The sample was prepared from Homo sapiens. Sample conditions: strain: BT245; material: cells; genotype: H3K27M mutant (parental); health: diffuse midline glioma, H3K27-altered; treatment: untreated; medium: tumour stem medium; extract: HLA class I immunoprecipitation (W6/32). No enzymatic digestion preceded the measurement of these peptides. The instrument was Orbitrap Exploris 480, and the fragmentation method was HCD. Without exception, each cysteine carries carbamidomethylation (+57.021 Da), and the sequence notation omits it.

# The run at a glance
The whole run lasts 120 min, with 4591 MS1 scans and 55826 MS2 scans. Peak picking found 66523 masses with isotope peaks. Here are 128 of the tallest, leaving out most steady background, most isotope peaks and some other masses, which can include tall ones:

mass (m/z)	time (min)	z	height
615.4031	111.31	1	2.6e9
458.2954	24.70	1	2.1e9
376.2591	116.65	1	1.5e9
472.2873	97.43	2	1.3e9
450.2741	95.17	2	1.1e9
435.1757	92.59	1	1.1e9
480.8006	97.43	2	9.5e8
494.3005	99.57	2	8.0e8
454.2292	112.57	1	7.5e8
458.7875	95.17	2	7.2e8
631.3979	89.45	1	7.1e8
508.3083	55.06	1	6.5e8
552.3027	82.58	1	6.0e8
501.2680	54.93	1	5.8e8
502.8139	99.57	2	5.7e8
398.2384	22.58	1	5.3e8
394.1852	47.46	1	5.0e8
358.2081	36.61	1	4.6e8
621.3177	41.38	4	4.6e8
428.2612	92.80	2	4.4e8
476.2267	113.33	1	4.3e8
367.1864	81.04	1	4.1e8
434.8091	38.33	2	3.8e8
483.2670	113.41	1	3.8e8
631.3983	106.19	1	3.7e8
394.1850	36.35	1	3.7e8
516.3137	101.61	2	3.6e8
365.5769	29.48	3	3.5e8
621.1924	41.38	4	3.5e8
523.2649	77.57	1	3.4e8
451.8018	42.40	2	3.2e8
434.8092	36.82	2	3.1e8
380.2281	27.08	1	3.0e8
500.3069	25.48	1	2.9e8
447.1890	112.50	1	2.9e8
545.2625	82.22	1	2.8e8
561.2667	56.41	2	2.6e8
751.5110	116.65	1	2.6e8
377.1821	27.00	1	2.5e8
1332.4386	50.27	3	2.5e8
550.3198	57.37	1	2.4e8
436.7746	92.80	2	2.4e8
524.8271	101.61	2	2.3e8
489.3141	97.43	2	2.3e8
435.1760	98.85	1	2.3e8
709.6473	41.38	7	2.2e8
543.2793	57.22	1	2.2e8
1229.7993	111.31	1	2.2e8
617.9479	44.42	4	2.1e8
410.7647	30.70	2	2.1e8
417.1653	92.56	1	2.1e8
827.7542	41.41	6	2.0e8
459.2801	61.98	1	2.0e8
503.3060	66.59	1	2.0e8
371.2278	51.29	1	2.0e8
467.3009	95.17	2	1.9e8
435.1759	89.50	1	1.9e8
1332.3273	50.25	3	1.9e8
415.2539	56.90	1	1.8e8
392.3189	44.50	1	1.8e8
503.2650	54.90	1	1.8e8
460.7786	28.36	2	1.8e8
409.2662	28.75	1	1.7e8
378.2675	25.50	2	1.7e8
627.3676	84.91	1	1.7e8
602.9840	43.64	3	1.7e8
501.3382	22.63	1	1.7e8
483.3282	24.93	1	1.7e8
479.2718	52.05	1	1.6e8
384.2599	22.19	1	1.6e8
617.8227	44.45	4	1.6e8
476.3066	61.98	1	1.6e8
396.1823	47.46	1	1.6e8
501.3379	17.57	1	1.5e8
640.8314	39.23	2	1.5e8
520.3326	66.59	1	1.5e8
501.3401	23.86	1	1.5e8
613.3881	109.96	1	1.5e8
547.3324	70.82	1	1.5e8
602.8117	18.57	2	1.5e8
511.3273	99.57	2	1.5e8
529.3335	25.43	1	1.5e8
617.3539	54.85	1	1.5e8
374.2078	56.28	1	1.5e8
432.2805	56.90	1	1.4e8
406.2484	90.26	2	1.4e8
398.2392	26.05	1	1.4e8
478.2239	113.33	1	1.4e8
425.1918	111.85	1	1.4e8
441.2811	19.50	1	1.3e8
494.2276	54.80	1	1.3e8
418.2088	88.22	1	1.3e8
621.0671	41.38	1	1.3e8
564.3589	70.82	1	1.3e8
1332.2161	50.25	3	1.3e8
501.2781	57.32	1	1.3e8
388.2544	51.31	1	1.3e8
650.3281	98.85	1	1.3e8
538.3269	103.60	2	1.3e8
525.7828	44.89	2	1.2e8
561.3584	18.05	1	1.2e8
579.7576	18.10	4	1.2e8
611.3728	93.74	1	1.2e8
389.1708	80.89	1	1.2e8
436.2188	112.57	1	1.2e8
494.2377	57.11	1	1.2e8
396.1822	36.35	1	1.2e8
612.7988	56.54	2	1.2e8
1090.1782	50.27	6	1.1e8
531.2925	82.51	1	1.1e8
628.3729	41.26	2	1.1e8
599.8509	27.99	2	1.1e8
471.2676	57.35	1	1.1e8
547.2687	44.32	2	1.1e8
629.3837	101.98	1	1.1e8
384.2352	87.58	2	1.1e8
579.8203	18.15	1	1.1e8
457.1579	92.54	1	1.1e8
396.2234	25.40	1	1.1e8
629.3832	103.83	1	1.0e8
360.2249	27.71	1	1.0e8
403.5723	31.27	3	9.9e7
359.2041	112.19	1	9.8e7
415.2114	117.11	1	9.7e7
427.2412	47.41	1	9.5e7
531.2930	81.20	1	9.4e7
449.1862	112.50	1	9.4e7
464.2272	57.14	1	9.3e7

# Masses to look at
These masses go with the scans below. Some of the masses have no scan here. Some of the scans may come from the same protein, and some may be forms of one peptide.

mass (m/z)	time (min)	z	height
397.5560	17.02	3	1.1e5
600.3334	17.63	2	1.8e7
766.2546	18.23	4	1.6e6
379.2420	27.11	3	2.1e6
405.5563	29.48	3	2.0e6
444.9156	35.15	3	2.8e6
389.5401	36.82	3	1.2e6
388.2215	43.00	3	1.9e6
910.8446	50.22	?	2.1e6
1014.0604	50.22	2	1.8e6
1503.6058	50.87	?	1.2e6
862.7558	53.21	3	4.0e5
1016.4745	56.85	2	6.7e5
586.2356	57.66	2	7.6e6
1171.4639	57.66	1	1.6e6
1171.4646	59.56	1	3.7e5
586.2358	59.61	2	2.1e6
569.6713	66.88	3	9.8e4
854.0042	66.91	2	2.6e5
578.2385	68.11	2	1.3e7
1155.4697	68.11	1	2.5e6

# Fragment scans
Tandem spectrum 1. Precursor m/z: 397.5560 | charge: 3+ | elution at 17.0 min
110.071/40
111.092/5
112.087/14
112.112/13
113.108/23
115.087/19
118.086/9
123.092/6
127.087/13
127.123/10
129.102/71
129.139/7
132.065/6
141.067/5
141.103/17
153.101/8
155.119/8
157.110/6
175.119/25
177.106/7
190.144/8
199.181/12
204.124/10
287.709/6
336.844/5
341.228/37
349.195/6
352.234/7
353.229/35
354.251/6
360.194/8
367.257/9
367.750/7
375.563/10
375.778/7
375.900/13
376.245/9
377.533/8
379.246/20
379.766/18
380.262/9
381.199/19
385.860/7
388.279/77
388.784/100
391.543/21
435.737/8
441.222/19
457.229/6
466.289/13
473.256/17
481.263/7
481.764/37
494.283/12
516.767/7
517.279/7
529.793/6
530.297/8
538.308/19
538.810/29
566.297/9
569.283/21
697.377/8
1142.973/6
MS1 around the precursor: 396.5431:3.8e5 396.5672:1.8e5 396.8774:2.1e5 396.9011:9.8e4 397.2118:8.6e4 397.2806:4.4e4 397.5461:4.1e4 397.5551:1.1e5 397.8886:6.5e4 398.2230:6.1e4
Assignments: imm H at 110.07 | imm R-NH3 at 112.09 | y1-H2O at 157.11 | y1 at 175.12 | y5^2+ at 349.20 | b3 at 381.20 | b7-NH3^2+ at 435.74 | y3 at 441.22 | a4 at 466.29 | b4 at 494.28 | y4 at 569.28 | y5 at 697.38
First choice: RSHLKQHER 99%
Source protein: Zinc finger protein 460 (ZNF460, Q14592)

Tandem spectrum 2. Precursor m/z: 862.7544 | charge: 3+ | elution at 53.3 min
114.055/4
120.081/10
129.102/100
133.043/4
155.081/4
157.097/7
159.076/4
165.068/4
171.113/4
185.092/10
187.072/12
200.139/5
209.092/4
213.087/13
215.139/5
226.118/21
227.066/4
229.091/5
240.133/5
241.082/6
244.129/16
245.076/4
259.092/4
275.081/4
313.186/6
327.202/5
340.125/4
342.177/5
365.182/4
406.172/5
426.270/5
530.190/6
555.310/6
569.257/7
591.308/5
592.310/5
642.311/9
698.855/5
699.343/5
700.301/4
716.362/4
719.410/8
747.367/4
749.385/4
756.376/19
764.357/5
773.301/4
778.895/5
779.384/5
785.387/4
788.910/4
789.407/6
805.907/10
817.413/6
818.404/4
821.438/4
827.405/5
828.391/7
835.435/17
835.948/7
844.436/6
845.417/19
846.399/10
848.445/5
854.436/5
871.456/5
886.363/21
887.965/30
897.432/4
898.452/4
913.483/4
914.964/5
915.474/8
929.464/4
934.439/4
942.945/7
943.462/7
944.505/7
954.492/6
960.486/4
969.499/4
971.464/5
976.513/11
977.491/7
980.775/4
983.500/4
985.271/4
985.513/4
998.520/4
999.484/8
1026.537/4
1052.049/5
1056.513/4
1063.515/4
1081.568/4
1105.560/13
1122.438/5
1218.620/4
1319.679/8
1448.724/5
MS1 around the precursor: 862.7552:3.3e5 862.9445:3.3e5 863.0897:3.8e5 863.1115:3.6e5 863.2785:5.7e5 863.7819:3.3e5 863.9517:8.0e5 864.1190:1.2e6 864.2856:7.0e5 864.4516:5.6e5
Assignments: imm C(cam) at 133.04 | b3^2+ at 157.10 | b2 at 185.09 | y2-H2O at 215.14 | b3 at 313.19 | b4 at 426.27 | b5 at 555.31 | b13^2+ at 642.31 | b14^2+ at 698.86 | b15-H2O^2+ at 747.37 | b15^2+ at 756.38 | b16^2+ at 805.91 | b18-NH3^2+ at 934.44 | b18^2+ at 942.95 | b10 at 969.50 | b19^2+ at 999.48 | b20^2+ at 1063.52
First choice: SPKLEGGKGDQADLDVNCLQNNLT 90%
Source protein: Chondroitin sulfate proteoglycan 5 (CSPG5, O95196)

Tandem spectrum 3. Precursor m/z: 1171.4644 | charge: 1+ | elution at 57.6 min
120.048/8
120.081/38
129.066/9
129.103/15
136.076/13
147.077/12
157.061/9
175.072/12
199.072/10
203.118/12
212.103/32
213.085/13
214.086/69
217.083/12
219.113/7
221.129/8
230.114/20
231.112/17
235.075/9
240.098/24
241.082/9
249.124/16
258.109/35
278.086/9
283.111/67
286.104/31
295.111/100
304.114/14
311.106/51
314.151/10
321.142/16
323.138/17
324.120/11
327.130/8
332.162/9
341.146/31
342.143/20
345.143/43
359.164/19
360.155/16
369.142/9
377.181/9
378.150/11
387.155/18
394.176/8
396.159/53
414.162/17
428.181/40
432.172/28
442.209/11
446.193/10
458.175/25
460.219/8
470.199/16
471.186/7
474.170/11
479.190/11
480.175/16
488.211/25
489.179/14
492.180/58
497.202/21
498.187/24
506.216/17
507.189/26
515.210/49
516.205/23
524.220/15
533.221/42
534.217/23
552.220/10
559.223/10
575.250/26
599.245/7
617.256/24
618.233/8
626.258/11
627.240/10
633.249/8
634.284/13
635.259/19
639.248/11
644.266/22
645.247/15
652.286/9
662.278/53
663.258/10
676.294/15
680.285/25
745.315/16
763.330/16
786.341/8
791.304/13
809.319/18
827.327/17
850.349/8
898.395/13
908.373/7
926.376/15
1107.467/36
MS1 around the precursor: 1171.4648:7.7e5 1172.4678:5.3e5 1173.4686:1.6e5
Assignments: imm F at 120.08 | imm Y at 136.08 | a2 at 147.08 | b2 at 175.07 | b3 at 304.11 | y2 at 345.14 | QTF internal at 377.18 | TFM(+15.99)-H2O internal at 378.15 | TFM(+15.99) internal at 396.16 | b4-H2O at 414.16 | y3-CH4SO at 428.18 | b4 at 432.17 | FM(+15.99)Y internal at 458.18 | y3-H2O at 474.17 | y3 at 492.18 | b5-H2O at 515.21 | QTFM(+15.99) internal at 524.22 | b5 at 533.22 | TFM(+15.99)Y internal at 559.22 | y4-CH4SO at 575.25 | y4 at 639.25 | b6-H2O at 662.28 | b6-NH3 at 663.26 | y5-CH4SO at 676.29 | b6 at 680.29 | b7-CH4SO at 763.33 | b7-H2O at 809.32 | b7 at 827.33 | y6-H2O at 850.35 | parent-CH4SO at 1107.47
First choice: SSEQTFM(+15.99)YY 99%
Source protein: Ornithine decarboxylase (ODC1, P11926)

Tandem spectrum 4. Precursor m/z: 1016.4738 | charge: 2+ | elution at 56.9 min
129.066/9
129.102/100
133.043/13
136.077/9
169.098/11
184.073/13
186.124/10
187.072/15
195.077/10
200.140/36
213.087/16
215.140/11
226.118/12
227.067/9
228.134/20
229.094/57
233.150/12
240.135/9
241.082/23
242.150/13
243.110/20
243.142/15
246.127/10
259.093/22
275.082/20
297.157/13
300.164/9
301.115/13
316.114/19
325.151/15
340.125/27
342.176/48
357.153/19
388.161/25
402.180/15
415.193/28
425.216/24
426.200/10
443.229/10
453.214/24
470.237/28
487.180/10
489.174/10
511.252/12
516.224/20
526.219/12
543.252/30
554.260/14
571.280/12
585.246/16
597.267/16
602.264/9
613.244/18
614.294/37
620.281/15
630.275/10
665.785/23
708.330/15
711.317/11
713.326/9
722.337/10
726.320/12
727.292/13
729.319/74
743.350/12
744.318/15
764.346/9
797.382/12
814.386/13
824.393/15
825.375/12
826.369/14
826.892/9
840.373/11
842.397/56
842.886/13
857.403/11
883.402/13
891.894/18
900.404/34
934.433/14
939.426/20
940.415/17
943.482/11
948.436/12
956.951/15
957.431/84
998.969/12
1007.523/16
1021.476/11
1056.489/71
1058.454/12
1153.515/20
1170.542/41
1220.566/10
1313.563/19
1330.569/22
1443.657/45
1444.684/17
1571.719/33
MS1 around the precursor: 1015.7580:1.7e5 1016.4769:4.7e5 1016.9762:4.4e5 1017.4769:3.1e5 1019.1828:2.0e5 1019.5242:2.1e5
Against scan 2, this peptide measures about 554.31 Da lighter. Shifted by that mass, divided by the ion's charge: that scan's b10 to 415.19 (b5 here), b18^2+ to 665.79 (b13^2+ here), b19^2+ to 722.34 (b14^2+ here).
Assignments: imm C(cam) at 133.04 | GK internal at 186.12 | AD internal at 187.07 | NL-CO internal at 200.14 | y2-H2O at 215.14 | b3-NH3 at 226.12 | NL internal at 228.13 | NN internal at 229.09 | y2 at 233.15 | LQ internal at 242.15 | QN internal at 243.11 | b3 at 243.14 | NC internal at 275.08 | b4 at 300.16 | GDQ internal at 301.12 | NNL internal at 342.18 | QNN internal at 357.15 | CLQ internal at 402.18 | b5 at 415.19 | y4-H2O at 443.23 | LQNN internal at 470.24 | DVNC internal at 489.17 | NCLQ internal at 516.22 | b6-NH3 at 526.22 | b6 at 543.25 | y5-H2O at 571.28 | b7-NH3 at 597.27 | b7 at 614.29 | b13^2+ at 665.79 | b8-H2O at 711.32 | b14-H2O^2+ at 713.33 | b14^2+ at 722.34 | b8 at 729.32 | b9-H2O at 824.39 | b9-NH3 at 825.38 | b9 at 842.40 | b17-NH3^2+ at 891.89 | b17^2+ at 900.40 | b10-H2O at 939.43 | b10-NH3 at 940.42 | b18-NH3^2+ at 948.44 | b18^2+ at 956.95 | b10 at 957.43 | b11 at 1056.49 | b12-NH3 at 1153.52 | b12 at 1170.54 | b13-NH3 at 1313.56 | b13 at 1330.57 | b14 at 1443.66 | b15 at 1571.72
First choice: GGKGDQADLDVNCLQNNLT 99%
Source protein: Chondroitin sulfate proteoglycan 5 (CSPG5, O95196)

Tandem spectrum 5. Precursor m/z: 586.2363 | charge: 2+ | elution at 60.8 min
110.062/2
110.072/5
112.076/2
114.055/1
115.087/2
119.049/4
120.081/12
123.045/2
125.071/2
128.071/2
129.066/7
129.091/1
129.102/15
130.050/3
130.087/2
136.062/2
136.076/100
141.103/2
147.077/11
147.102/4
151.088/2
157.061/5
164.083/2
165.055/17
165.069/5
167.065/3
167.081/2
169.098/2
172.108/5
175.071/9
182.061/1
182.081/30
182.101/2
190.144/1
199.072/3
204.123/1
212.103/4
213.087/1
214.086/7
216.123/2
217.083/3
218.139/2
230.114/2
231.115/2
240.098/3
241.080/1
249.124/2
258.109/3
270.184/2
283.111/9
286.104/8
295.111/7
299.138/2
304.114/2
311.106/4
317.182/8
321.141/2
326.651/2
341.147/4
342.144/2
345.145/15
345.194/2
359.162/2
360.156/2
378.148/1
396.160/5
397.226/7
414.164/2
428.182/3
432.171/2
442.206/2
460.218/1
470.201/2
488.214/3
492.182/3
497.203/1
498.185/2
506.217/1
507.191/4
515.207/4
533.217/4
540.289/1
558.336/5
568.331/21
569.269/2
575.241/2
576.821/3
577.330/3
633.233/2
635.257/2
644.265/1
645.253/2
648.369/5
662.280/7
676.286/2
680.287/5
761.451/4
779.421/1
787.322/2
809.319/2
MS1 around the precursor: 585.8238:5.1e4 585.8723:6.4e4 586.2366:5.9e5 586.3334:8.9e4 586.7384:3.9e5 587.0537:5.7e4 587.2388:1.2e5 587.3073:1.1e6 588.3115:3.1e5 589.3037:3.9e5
Same neutral mass as scan 3, at another charge, but 3 min later. Recurring here: scan 3's b2, b3, b4, b5, b6, y2 and y3.
Assignments: imm F at 120.08 | imm Y at 136.08 | a2 at 147.08 | b2-H2O at 157.06 | b2 at 175.07 | y1 at 182.08 | SE-H2O internal at 199.07 | QT-H2O internal at 212.10 | SE internal at 217.08 | QT internal at 230.11 | TF-H2O internal at 231.12 | EQ-H2O internal at 240.10 | TF internal at 249.12 | EQ internal at 258.11 | M(+15.99)Y-CO internal at 283.11 | b3-H2O at 286.10 | FM(+15.99) internal at 295.11 | b3 at 304.11 | M(+15.99)Y internal at 311.11 | y2 at 345.15 | TFM(+15.99)-H2O internal at 378.15 | TFM(+15.99) internal at 396.16 | b4-H2O at 414.16 | y3-CH4SO at 428.18 | b4 at 432.17 | y3 at 492.18 | b5-H2O at 515.21 | b5 at 533.22 | b6-H2O at 662.28 | b6 at 680.29 | b7-H2O at 809.32
First choice: SSEQTFM(+15.99)YY 99%
Source protein: Ornithine decarboxylase (ODC1, P11926)

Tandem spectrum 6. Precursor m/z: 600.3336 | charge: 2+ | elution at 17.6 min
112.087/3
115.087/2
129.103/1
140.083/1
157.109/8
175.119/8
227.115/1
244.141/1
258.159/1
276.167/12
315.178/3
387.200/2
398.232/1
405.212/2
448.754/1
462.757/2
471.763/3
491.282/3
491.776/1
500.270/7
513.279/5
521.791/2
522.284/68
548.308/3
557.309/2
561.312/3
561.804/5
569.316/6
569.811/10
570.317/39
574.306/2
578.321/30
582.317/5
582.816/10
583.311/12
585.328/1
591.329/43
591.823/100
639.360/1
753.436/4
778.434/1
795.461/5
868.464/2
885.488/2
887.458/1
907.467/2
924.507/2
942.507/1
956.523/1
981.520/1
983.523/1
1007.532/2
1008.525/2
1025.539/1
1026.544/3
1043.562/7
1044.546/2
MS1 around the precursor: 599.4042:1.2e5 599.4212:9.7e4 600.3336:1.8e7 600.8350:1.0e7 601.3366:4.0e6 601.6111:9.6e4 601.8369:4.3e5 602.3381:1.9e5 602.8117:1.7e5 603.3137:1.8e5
Assignments: imm R-NH3 at 112.09 | y1-H2O at 157.11 | y1 at 175.12 | b2-NH3 at 227.12 | b2 at 244.14 | y2-H2O at 258.16 | y2 at 276.17 | b3 at 315.18 | y3-H2O at 387.20 | b8^2+ at 398.23 | y3 at 405.21 | b9^2+ at 462.76 | b10^2+ at 513.28 | y10^2+ at 522.28 | y4 at 561.31 | parent-H2O^2+ at 591.33 | parent-NH3^2+ at 591.82 | b7 at 639.36 | b8-NH3 at 778.43 | b8 at 795.46 | y8-NH3 at 868.46 | y8 at 885.49 | b9-NH3 at 907.47 | b9 at 924.51 | y9 at 956.52 | b10-H2O at 1007.53 | b10-NH3 at 1008.53 | b10 at 1025.54 | y10-NH3 at 1026.54 | y10 at 1043.56
First choice: RSAPGGIRETR 99%
Source protein: Myeloid leukemia factor 2 (MLF2, Q15773)

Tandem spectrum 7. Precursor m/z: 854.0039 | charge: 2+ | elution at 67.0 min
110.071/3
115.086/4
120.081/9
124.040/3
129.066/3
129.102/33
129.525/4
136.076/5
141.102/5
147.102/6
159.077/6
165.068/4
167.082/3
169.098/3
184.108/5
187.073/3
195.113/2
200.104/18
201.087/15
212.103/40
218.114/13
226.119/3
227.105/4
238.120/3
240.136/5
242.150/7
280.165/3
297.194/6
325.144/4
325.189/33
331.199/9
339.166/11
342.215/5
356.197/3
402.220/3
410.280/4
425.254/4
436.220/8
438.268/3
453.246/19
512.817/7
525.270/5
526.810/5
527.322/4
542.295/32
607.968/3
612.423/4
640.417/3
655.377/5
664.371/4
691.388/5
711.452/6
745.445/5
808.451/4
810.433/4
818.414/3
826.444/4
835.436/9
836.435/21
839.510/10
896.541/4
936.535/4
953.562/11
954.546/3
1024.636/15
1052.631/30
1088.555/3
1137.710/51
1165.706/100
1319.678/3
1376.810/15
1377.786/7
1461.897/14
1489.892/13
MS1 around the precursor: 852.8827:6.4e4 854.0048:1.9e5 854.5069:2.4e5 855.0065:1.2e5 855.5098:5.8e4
Assignments: y2-H2O at 200.10 | y2-NH3 at 201.09 | y2 at 218.11 | LPN internal at 325.19 | y3 at 331.20 | NIQ internal at 356.20 | PNIQ internal at 453.25 | y5-NH3 at 525.27 | b11^2+ at 526.81 | b5 at 527.32 | y5 at 542.30 | a6 at 612.42 | b6 at 640.42 | y6 at 655.38 | b7 at 711.45 | b15^2+ at 745.45 | b8 at 839.51 | b9 at 896.54 | b10-NH3 at 936.54 | b10 at 953.56 | a11 at 1024.64 | b11 at 1052.63 | a12 at 1137.71 | b12 at 1165.71 | b14 at 1376.81 | a15 at 1461.90 | b15 at 1489.89
First choice: LGRVTIAQGGVLPNIQA 99%
Source protein: Histone H2A type 1-B/E (H2AC4, P04908) (or a close relative)

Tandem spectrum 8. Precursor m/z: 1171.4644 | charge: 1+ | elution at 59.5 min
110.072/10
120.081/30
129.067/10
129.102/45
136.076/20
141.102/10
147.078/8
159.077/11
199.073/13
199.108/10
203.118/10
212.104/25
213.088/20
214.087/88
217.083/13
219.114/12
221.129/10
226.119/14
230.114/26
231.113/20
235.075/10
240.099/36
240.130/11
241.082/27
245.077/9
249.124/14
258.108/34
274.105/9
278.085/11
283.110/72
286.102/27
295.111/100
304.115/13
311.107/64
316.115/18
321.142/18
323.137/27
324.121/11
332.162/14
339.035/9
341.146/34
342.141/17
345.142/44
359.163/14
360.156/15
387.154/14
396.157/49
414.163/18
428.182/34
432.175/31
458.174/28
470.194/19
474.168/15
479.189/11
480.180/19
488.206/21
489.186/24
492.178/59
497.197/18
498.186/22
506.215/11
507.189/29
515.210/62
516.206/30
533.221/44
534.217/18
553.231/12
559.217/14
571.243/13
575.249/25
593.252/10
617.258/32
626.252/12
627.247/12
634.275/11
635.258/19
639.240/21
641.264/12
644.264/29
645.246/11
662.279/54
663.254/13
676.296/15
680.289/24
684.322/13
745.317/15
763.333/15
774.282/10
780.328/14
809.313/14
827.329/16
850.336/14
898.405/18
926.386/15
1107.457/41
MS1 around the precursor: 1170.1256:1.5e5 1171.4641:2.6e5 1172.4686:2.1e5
The same precursor as scan 3, but 2 min later. Shared peaks include scan 3's b3, b4, b5, b6, b7, y2, y3 and y4.
Assignments: imm F at 120.08 | imm Y at 136.08 | a2 at 147.08 | b3 at 304.12 | y2 at 345.14 | TFM(+15.99) internal at 396.16 | b4-H2O at 414.16 | y3-CH4SO at 428.18 | b4 at 432.18 | FM(+15.99)Y internal at 458.17 | y3-H2O at 474.17 | y3 at 492.18 | b5-H2O at 515.21 | b5 at 533.22 | y4-CH4SO at 575.25 | y4 at 639.24 | b6-H2O at 662.28 | b6-NH3 at 663.25 | y5-CH4SO at 676.30 | b6 at 680.29 | b7-H2O at 809.31 | b7 at 827.33 | y6-H2O at 850.34 | b8-CH4SO at 926.39
First choice: SSEQTFM(+15.99)YY 98%
Source protein: Ornithine decarboxylase (ODC1, P11926)

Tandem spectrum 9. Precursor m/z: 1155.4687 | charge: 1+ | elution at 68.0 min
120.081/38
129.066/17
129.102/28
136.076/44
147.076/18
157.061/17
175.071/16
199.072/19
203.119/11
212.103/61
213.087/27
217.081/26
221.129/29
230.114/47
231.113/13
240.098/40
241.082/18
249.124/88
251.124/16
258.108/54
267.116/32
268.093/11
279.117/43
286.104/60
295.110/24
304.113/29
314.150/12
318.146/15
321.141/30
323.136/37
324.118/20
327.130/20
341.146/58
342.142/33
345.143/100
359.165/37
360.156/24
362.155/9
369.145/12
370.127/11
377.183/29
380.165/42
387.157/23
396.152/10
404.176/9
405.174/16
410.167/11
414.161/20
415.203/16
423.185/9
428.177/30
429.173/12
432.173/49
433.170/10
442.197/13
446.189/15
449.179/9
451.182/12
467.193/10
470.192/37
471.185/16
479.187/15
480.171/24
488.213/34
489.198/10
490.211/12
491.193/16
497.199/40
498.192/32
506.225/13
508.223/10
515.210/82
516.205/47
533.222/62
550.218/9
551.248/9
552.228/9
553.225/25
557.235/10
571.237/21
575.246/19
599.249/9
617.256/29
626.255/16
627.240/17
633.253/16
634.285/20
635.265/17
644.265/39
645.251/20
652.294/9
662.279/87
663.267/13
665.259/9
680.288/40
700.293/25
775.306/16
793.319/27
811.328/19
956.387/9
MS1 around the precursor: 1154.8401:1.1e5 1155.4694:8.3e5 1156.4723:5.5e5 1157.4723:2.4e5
Relative to scan 3, the neutral mass is about 16.00 Da lighter. Recurring here: that scan's b2, b3, b4, b5, b6 and y2. Shifted by that mass: scan 3's b7 to 811.33.
Assignments: imm F at 120.08 | imm Y at 136.08 | a2 at 147.08 | b2 at 175.07 | b3 at 304.11 | y2 at 345.14 | TFM-H2O internal at 362.16 | QTF internal at 377.18 | TFM internal at 380.17 | a4 at 404.18 | b4-H2O at 414.16 | b4 at 432.17 | SEQT internal at 446.19 | EQTF internal at 506.23 | QTFM internal at 508.22 | b5-H2O at 515.21 | b5 at 533.22 | a6 at 652.29 | b6-H2O at 662.28 | b6-NH3 at 663.27 | b6 at 680.29 | b7-H2O at 793.32 | b7 at 811.33 | b8-H2O at 956.39
First choice: SSEQTFMYY 99%
Source protein: Ornithine decarboxylase (ODC1, P11926)

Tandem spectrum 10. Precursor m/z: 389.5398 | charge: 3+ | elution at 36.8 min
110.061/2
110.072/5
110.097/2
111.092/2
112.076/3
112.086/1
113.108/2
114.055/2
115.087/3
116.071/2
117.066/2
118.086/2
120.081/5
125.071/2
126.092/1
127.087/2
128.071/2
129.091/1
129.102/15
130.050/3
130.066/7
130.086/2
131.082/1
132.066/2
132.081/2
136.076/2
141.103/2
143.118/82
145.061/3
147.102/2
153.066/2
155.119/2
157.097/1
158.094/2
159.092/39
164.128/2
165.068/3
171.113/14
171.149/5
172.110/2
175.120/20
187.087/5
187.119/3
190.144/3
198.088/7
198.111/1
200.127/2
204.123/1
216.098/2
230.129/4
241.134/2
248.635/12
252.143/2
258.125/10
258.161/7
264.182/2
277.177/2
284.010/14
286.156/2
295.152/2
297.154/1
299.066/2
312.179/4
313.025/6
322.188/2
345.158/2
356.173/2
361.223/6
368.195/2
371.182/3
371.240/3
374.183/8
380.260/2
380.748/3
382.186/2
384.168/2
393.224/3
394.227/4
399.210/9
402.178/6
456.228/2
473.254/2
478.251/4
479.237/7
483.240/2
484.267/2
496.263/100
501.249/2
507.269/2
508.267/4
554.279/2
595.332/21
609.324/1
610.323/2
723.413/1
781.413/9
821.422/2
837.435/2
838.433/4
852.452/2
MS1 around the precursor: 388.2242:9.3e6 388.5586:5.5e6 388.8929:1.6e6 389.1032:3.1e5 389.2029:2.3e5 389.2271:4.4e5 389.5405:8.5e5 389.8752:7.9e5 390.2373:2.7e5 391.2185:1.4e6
Assignments: imm H at 110.07 | imm R-NH3 at 112.09 | GS-CO internal at 117.07 | a2 at 143.12 | GS internal at 145.06 | y1-NH3 at 158.09 | imm W at 159.09 | b2 at 171.11 | y1 at 175.12 | GSA-H2O internal at 198.09 | GSA internal at 216.10 | AW-CO internal at 230.13 | y4^2+ at 248.64 | AW internal at 258.13 | WV-CO internal at 258.16 | WV internal at 286.16 | y2-NH3 at 295.15 | b4-H2O at 297.15 | y2 at 312.18 | SAW internal at 345.16 | b5-H2O at 368.20 | y3-NH3 at 382.19 | y3 at 399.21 | GSAW internal at 402.18 | y4-H2O at 478.25 | y4-NH3 at 479.24 | y4 at 496.26 | b6-H2O at 554.28 | y5 at 595.33 | y6 at 781.41 | b9-H2O at 837.44 | y7 at 852.45
First choice: GLGSAWVPSHR 99%
Source protein: Inverted formin-2 (INF2, Q27J81)

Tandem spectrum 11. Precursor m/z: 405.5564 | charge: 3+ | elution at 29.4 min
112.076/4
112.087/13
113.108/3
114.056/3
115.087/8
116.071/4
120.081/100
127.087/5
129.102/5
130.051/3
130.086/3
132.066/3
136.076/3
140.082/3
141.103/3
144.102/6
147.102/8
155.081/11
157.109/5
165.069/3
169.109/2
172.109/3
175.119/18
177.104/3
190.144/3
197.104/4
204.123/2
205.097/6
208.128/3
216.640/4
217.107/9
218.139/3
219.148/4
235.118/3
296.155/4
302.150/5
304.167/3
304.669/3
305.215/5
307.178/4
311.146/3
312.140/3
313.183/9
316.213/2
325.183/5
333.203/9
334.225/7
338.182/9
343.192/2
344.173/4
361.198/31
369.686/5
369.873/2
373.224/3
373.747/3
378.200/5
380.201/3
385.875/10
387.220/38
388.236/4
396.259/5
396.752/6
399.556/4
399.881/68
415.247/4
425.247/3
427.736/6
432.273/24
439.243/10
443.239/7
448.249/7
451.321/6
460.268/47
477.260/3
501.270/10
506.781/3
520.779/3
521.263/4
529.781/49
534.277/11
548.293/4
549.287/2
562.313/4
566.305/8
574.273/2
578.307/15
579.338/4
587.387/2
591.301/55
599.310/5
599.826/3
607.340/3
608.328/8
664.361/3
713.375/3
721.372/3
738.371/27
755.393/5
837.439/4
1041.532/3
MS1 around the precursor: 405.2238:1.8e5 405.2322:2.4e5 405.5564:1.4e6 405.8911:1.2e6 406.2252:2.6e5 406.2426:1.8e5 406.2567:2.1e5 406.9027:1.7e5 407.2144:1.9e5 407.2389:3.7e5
Assignments: imm R-NH3 at 112.09 | imm F at 120.08 | imm Y at 136.08 | y1-H2O at 157.11 | y1 at 175.12 | GF-CO internal at 177.10 | b2-NH3 at 197.10 | GF internal at 205.10 | y5-NH3^2+ at 296.16 | b5^2+ at 304.17 | y5^2+ at 304.67 | a3 at 333.20 | y2 at 338.18 | b3-H2O at 343.19 | b3-NH3 at 344.17 | b3 at 361.20 | y6-NH3^2+ at 369.69 | y6^2+ at 378.20 | parent-H2O^3+ at 399.56 | parent-NH3^3+ at 399.88 | y7^2+ at 427.74 | a4 at 432.27 | b8^2+ at 439.24 | b4-NH3 at 443.24 | b4 at 460.27 | y3-NH3 at 477.26 | y8^2+ at 501.27 | b9^2+ at 520.78 | y9-NH3^2+ at 521.26 | y9^2+ at 529.78 | y4-NH3 at 534.28 | a5 at 579.34 | y5-NH3 at 591.30 | b5 at 607.34 | y5 at 608.33 | b6 at 664.36 | b7 at 721.37 | y6-NH3 at 738.37 | y6 at 755.39 | y7-NH3 at 837.44 | y9-NH3 at 1041.53
First choice: RGFVFGGRYR 99%
Source protein: Kelch domain-containing protein 2 (KLHDC2, Q9Y2U9)

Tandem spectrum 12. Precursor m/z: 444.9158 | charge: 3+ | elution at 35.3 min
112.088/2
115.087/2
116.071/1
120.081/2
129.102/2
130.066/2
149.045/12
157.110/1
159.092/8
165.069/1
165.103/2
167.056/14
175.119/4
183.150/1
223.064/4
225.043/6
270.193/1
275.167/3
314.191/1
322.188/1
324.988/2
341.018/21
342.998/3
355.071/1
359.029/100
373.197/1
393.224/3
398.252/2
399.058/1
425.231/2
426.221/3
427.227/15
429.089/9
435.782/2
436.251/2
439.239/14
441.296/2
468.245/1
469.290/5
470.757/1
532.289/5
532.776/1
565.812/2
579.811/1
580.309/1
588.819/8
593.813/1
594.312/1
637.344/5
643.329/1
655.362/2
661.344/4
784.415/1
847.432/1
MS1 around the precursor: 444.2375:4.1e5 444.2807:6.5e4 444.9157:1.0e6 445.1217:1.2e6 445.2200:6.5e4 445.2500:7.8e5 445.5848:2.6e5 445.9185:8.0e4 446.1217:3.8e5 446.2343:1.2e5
Assignments: imm R-NH3 at 112.09 | imm F at 120.08 | y1-H2O at 157.11 | imm W at 159.09 | y1 at 175.12 | b2 at 270.19 | y4^2+ at 275.17 | y2 at 322.19 | y3 at 393.22 | b3 at 398.25 | parent-NH3^3+ at 439.24 | a4 at 441.30 | y7^2+ at 468.25 | b4 at 469.29 | b7^2+ at 470.76 | b9^2+ at 579.81 | y9-NH3^2+ at 580.31 | y9^2+ at 588.82 | b5 at 655.36 | y5-NH3 at 661.34 | b6 at 784.42
First choice: RLQAWERAFR 99%
Source protein: ATP-dependent DNA helicase Q4 (RECQL4, O94761)

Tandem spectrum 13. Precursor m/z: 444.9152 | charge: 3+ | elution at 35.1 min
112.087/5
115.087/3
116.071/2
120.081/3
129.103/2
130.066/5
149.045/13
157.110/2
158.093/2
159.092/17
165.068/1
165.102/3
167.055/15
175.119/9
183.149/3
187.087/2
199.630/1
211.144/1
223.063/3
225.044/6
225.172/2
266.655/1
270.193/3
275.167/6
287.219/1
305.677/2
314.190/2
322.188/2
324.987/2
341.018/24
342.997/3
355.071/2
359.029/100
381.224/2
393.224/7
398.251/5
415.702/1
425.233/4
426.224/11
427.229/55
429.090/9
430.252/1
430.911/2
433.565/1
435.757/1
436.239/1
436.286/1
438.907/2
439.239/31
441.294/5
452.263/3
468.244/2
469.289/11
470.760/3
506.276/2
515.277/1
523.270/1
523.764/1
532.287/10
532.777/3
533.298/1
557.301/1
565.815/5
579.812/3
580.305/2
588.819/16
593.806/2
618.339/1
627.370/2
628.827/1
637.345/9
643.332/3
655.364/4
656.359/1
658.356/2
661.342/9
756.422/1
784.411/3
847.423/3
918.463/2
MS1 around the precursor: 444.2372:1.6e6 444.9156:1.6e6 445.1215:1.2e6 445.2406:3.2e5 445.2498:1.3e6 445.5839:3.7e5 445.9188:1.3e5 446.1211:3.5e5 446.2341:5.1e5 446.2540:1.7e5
The same precursor as scan 12 and at about the same time. The peaks in common include scan 12's b7^2+, b9^2+, y1, y2, y3, y4^2+, y7^2+ and y9^2+.
Assignments: imm R-NH3 at 112.09 | imm F at 120.08 | y1-H2O at 157.11 | y1-NH3 at 158.09 | imm W at 159.09 | y1 at 175.12 | b3^2+ at 199.63 | y4-NH3^2+ at 266.66 | b2 at 270.19 | y4^2+ at 275.17 | y2 at 322.19 | b3-NH3 at 381.22 | y3 at 393.22 | b3 at 398.25 | parent-H2O^3+ at 438.91 | parent-NH3^3+ at 439.24 | a4 at 441.29 | b4-NH3 at 452.26 | y7^2+ at 468.24 | b4 at 469.29 | b7^2+ at 470.76 | b8^2+ at 506.28 | y8-H2O^2+ at 523.27 | y8-NH3^2+ at 523.76 | b9^2+ at 579.81 | y9-NH3^2+ at 580.31 | y9^2+ at 588.82 | a5 at 627.37 | b5 at 655.36 | y5-NH3 at 661.34 | b6 at 784.41 | y6-NH3 at 847.42 | y7-NH3 at 918.46
First choice: RLQAWERAFR 99%
Source protein: ATP-dependent DNA helicase Q4 (RECQL4, O94761)

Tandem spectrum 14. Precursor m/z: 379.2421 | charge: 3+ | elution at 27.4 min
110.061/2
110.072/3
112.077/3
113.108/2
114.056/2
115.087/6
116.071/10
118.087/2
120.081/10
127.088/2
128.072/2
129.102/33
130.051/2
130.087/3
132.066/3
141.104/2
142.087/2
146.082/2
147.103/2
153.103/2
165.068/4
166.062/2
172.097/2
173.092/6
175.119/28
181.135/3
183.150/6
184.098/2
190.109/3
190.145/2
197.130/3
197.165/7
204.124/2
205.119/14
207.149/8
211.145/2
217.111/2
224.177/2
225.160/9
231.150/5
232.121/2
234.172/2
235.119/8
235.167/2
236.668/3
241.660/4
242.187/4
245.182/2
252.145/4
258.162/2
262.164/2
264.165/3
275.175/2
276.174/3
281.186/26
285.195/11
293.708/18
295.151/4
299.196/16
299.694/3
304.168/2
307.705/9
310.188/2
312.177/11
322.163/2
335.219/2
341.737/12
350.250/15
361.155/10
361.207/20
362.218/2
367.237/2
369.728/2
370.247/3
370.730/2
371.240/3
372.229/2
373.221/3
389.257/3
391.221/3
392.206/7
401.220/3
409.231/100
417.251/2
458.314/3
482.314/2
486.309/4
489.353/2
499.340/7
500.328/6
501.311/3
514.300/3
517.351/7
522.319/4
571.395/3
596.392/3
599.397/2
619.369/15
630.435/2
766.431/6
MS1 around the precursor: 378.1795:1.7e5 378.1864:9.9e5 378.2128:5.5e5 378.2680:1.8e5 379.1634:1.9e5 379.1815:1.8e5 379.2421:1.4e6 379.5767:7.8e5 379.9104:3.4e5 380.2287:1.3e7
Assignments: imm H at 110.07 | imm F at 120.08 | y1 at 175.12 | PL-CO internal at 183.15 | y3^2+ at 205.12 | PL internal at 211.15 | b2-H2O at 224.18 | b2-NH3 at 225.16 | PH internal at 235.12 | b2 at 242.19 | y2-NH3 at 295.15 | b5-NH3^2+ at 299.20 | b5^2+ at 307.71 | y5^2+ at 310.19 | y2 at 312.18 | IKF internal at 389.26 | y3-H2O at 391.22 | y3-NH3 at 392.21 | y3 at 409.23 | IKFP internal at 486.31 | a4 at 489.35 | b4-H2O at 499.34 | b4-NH3 at 500.33 | b4 at 517.35 | y4 at 522.32 | b5-H2O at 596.39 | y5 at 619.37 | y6 at 766.43
First choice: KIKFPLPHR 99%
Source protein: Large ribosomal subunit protein eL20 (RPL18A, Q02543)

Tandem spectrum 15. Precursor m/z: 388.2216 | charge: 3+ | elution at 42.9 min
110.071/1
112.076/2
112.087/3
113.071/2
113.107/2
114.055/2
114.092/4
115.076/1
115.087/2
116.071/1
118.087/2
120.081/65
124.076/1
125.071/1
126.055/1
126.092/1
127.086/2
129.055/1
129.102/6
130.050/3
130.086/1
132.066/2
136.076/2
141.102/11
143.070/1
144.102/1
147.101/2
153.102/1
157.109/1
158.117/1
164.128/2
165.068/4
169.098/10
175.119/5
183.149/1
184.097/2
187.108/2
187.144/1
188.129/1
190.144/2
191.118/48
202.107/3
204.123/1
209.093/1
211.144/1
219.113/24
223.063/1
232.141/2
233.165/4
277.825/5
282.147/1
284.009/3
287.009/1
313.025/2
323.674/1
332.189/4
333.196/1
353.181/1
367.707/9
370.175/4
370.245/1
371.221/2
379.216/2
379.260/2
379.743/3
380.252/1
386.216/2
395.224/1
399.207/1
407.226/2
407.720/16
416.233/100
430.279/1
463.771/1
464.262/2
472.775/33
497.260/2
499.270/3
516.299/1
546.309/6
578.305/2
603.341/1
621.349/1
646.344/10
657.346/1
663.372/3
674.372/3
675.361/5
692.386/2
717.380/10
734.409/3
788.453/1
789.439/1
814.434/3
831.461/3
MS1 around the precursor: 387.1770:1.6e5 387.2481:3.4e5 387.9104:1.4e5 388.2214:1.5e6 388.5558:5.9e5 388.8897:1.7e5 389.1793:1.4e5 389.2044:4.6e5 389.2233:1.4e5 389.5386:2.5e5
Assignments: imm R-NH3 at 112.09 | imm F at 120.08 | PA-CO internal at 141.10 | y1-H2O at 157.11 | PA internal at 169.10 | y1 at 175.12 | LP-CO internal at 183.15 | a2 at 191.12 | LP internal at 211.14 | b2 at 219.11 | y2 at 232.14 | y7^3+ at 277.83 | y5-NH3^2+ at 323.67 | y5^2+ at 332.19 | y6^2+ at 367.71 | y7-NH3^2+ at 407.72 | y7^2+ at 416.23 | y8-NH3^2+ at 464.26 | y8^2+ at 472.78 | y4-NH3 at 499.27 | y4 at 516.30 | y9^2+ at 546.31 | y5-NH3 at 646.34 | PAFQRG internal at 657.35 | y5 at 663.37 | y6-NH3 at 717.38 | y6 at 734.41 | y7-NH3 at 814.43 | y7 at 831.46
First choice: AFLPAFQRGR 99%
Source protein: Vacuolar protein sorting-associated protein 37D (VPS37D, Q86XT2)

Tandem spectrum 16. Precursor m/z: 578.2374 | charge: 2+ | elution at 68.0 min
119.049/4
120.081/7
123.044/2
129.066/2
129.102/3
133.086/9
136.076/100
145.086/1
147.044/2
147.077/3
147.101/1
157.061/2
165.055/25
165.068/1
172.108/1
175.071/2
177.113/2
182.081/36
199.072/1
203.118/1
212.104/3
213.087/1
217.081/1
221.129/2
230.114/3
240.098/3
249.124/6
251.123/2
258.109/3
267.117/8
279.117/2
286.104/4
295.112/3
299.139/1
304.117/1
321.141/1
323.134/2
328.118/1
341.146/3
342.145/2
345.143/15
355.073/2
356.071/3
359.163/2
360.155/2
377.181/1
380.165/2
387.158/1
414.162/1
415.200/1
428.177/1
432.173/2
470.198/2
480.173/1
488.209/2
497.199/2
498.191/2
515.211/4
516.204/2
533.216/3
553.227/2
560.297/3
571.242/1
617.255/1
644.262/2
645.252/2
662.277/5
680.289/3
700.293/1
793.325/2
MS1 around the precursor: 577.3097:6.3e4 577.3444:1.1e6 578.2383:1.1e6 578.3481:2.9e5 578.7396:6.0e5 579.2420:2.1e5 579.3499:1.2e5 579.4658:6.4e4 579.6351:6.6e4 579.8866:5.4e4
Same neutral mass as scan 9, at another charge and at about the same time. Recurring here: scan 9's b2, b3, b4, b5, b6 and y2.
Assignments: imm F at 120.08 | imm Y at 136.08 | a2 at 147.08 | b2-H2O at 157.06 | b2 at 175.07 | y1 at 182.08 | SE-H2O internal at 199.07 | QT-H2O internal at 212.10 | SE internal at 217.08 | TF-CO internal at 221.13 | QT internal at 230.11 | EQ-H2O internal at 240.10 | TF internal at 249.12 | FM-CO internal at 251.12 | EQ internal at 258.11 | MY-CO internal at 267.12 | FM internal at 279.12 | b3-H2O at 286.10 | MY internal at 295.11 | b3 at 304.12 | y2 at 345.14 | QTF internal at 377.18 | TFM internal at 380.17 | b4-H2O at 414.16 | b4 at 432.17 | b5-H2O at 515.21 | b5 at 533.22 | b6-H2O at 662.28 | b6 at 680.29 | b7-H2O at 793.33
First choice: SSEQTFMYY 99%
Source protein: Ornithine decarboxylase (ODC1, P11926)

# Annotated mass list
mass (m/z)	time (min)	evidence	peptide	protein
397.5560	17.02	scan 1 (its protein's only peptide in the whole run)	RSHLKQHER	ZNF460 (rests on one peptide)
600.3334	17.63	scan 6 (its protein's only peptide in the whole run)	RSAPGGIRETR	MLF2 (rests on one peptide)
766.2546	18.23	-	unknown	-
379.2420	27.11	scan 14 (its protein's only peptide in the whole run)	KIKFPLPHR	RPL18A (rests on one peptide)
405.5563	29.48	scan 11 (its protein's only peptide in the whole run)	RGFVFGGRYR	KLHDC2 (rests on one peptide)
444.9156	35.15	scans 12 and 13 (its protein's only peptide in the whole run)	RLQAWERAFR	RECQL4 (rests on one peptide)
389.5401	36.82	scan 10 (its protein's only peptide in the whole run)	GLGSAWVPSHR	INF2 (rests on one peptide)
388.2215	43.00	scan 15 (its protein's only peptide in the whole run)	AFLPAFQRGR	VPS37D (rests on one peptide)
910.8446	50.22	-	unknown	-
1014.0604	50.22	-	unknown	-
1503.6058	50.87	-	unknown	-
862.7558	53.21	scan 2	SPKLEGGKGDQADLDVNCLQNNLT	CSPG5
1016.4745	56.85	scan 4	GGKGDQADLDVNCLQNNLT	CSPG5
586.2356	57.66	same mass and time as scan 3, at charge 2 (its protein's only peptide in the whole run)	SSEQTFM(+15.99)YY	ODC1 (rests on one peptide)
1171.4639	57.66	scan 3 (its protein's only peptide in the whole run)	SSEQTFM(+15.99)YY	ODC1 (rests on one peptide)
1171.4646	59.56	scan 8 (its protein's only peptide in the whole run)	SSEQTFM(+15.99)YY	ODC1 (rests on one peptide)
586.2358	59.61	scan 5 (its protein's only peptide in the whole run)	SSEQTFM(+15.99)YY	ODC1 (rests on one peptide)
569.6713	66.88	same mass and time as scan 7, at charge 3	LGRVTIAQGGVLPNIQA	H2AC4 (or a close relative)
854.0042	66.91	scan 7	LGRVTIAQGGVLPNIQA	H2AC4 (or a close relative)
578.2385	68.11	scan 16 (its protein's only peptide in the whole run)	SSEQTFMYY	ODC1 (rests on one peptide)
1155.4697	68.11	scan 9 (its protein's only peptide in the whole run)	SSEQTFMYY	ODC1 (rests on one peptide)

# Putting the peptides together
- Scans 2 and 4: 2 peptides of Chondroitin sulfate proteoglycan 5 (CSPG5, O95196). These scans cover residues 543-566 of its 566 residues.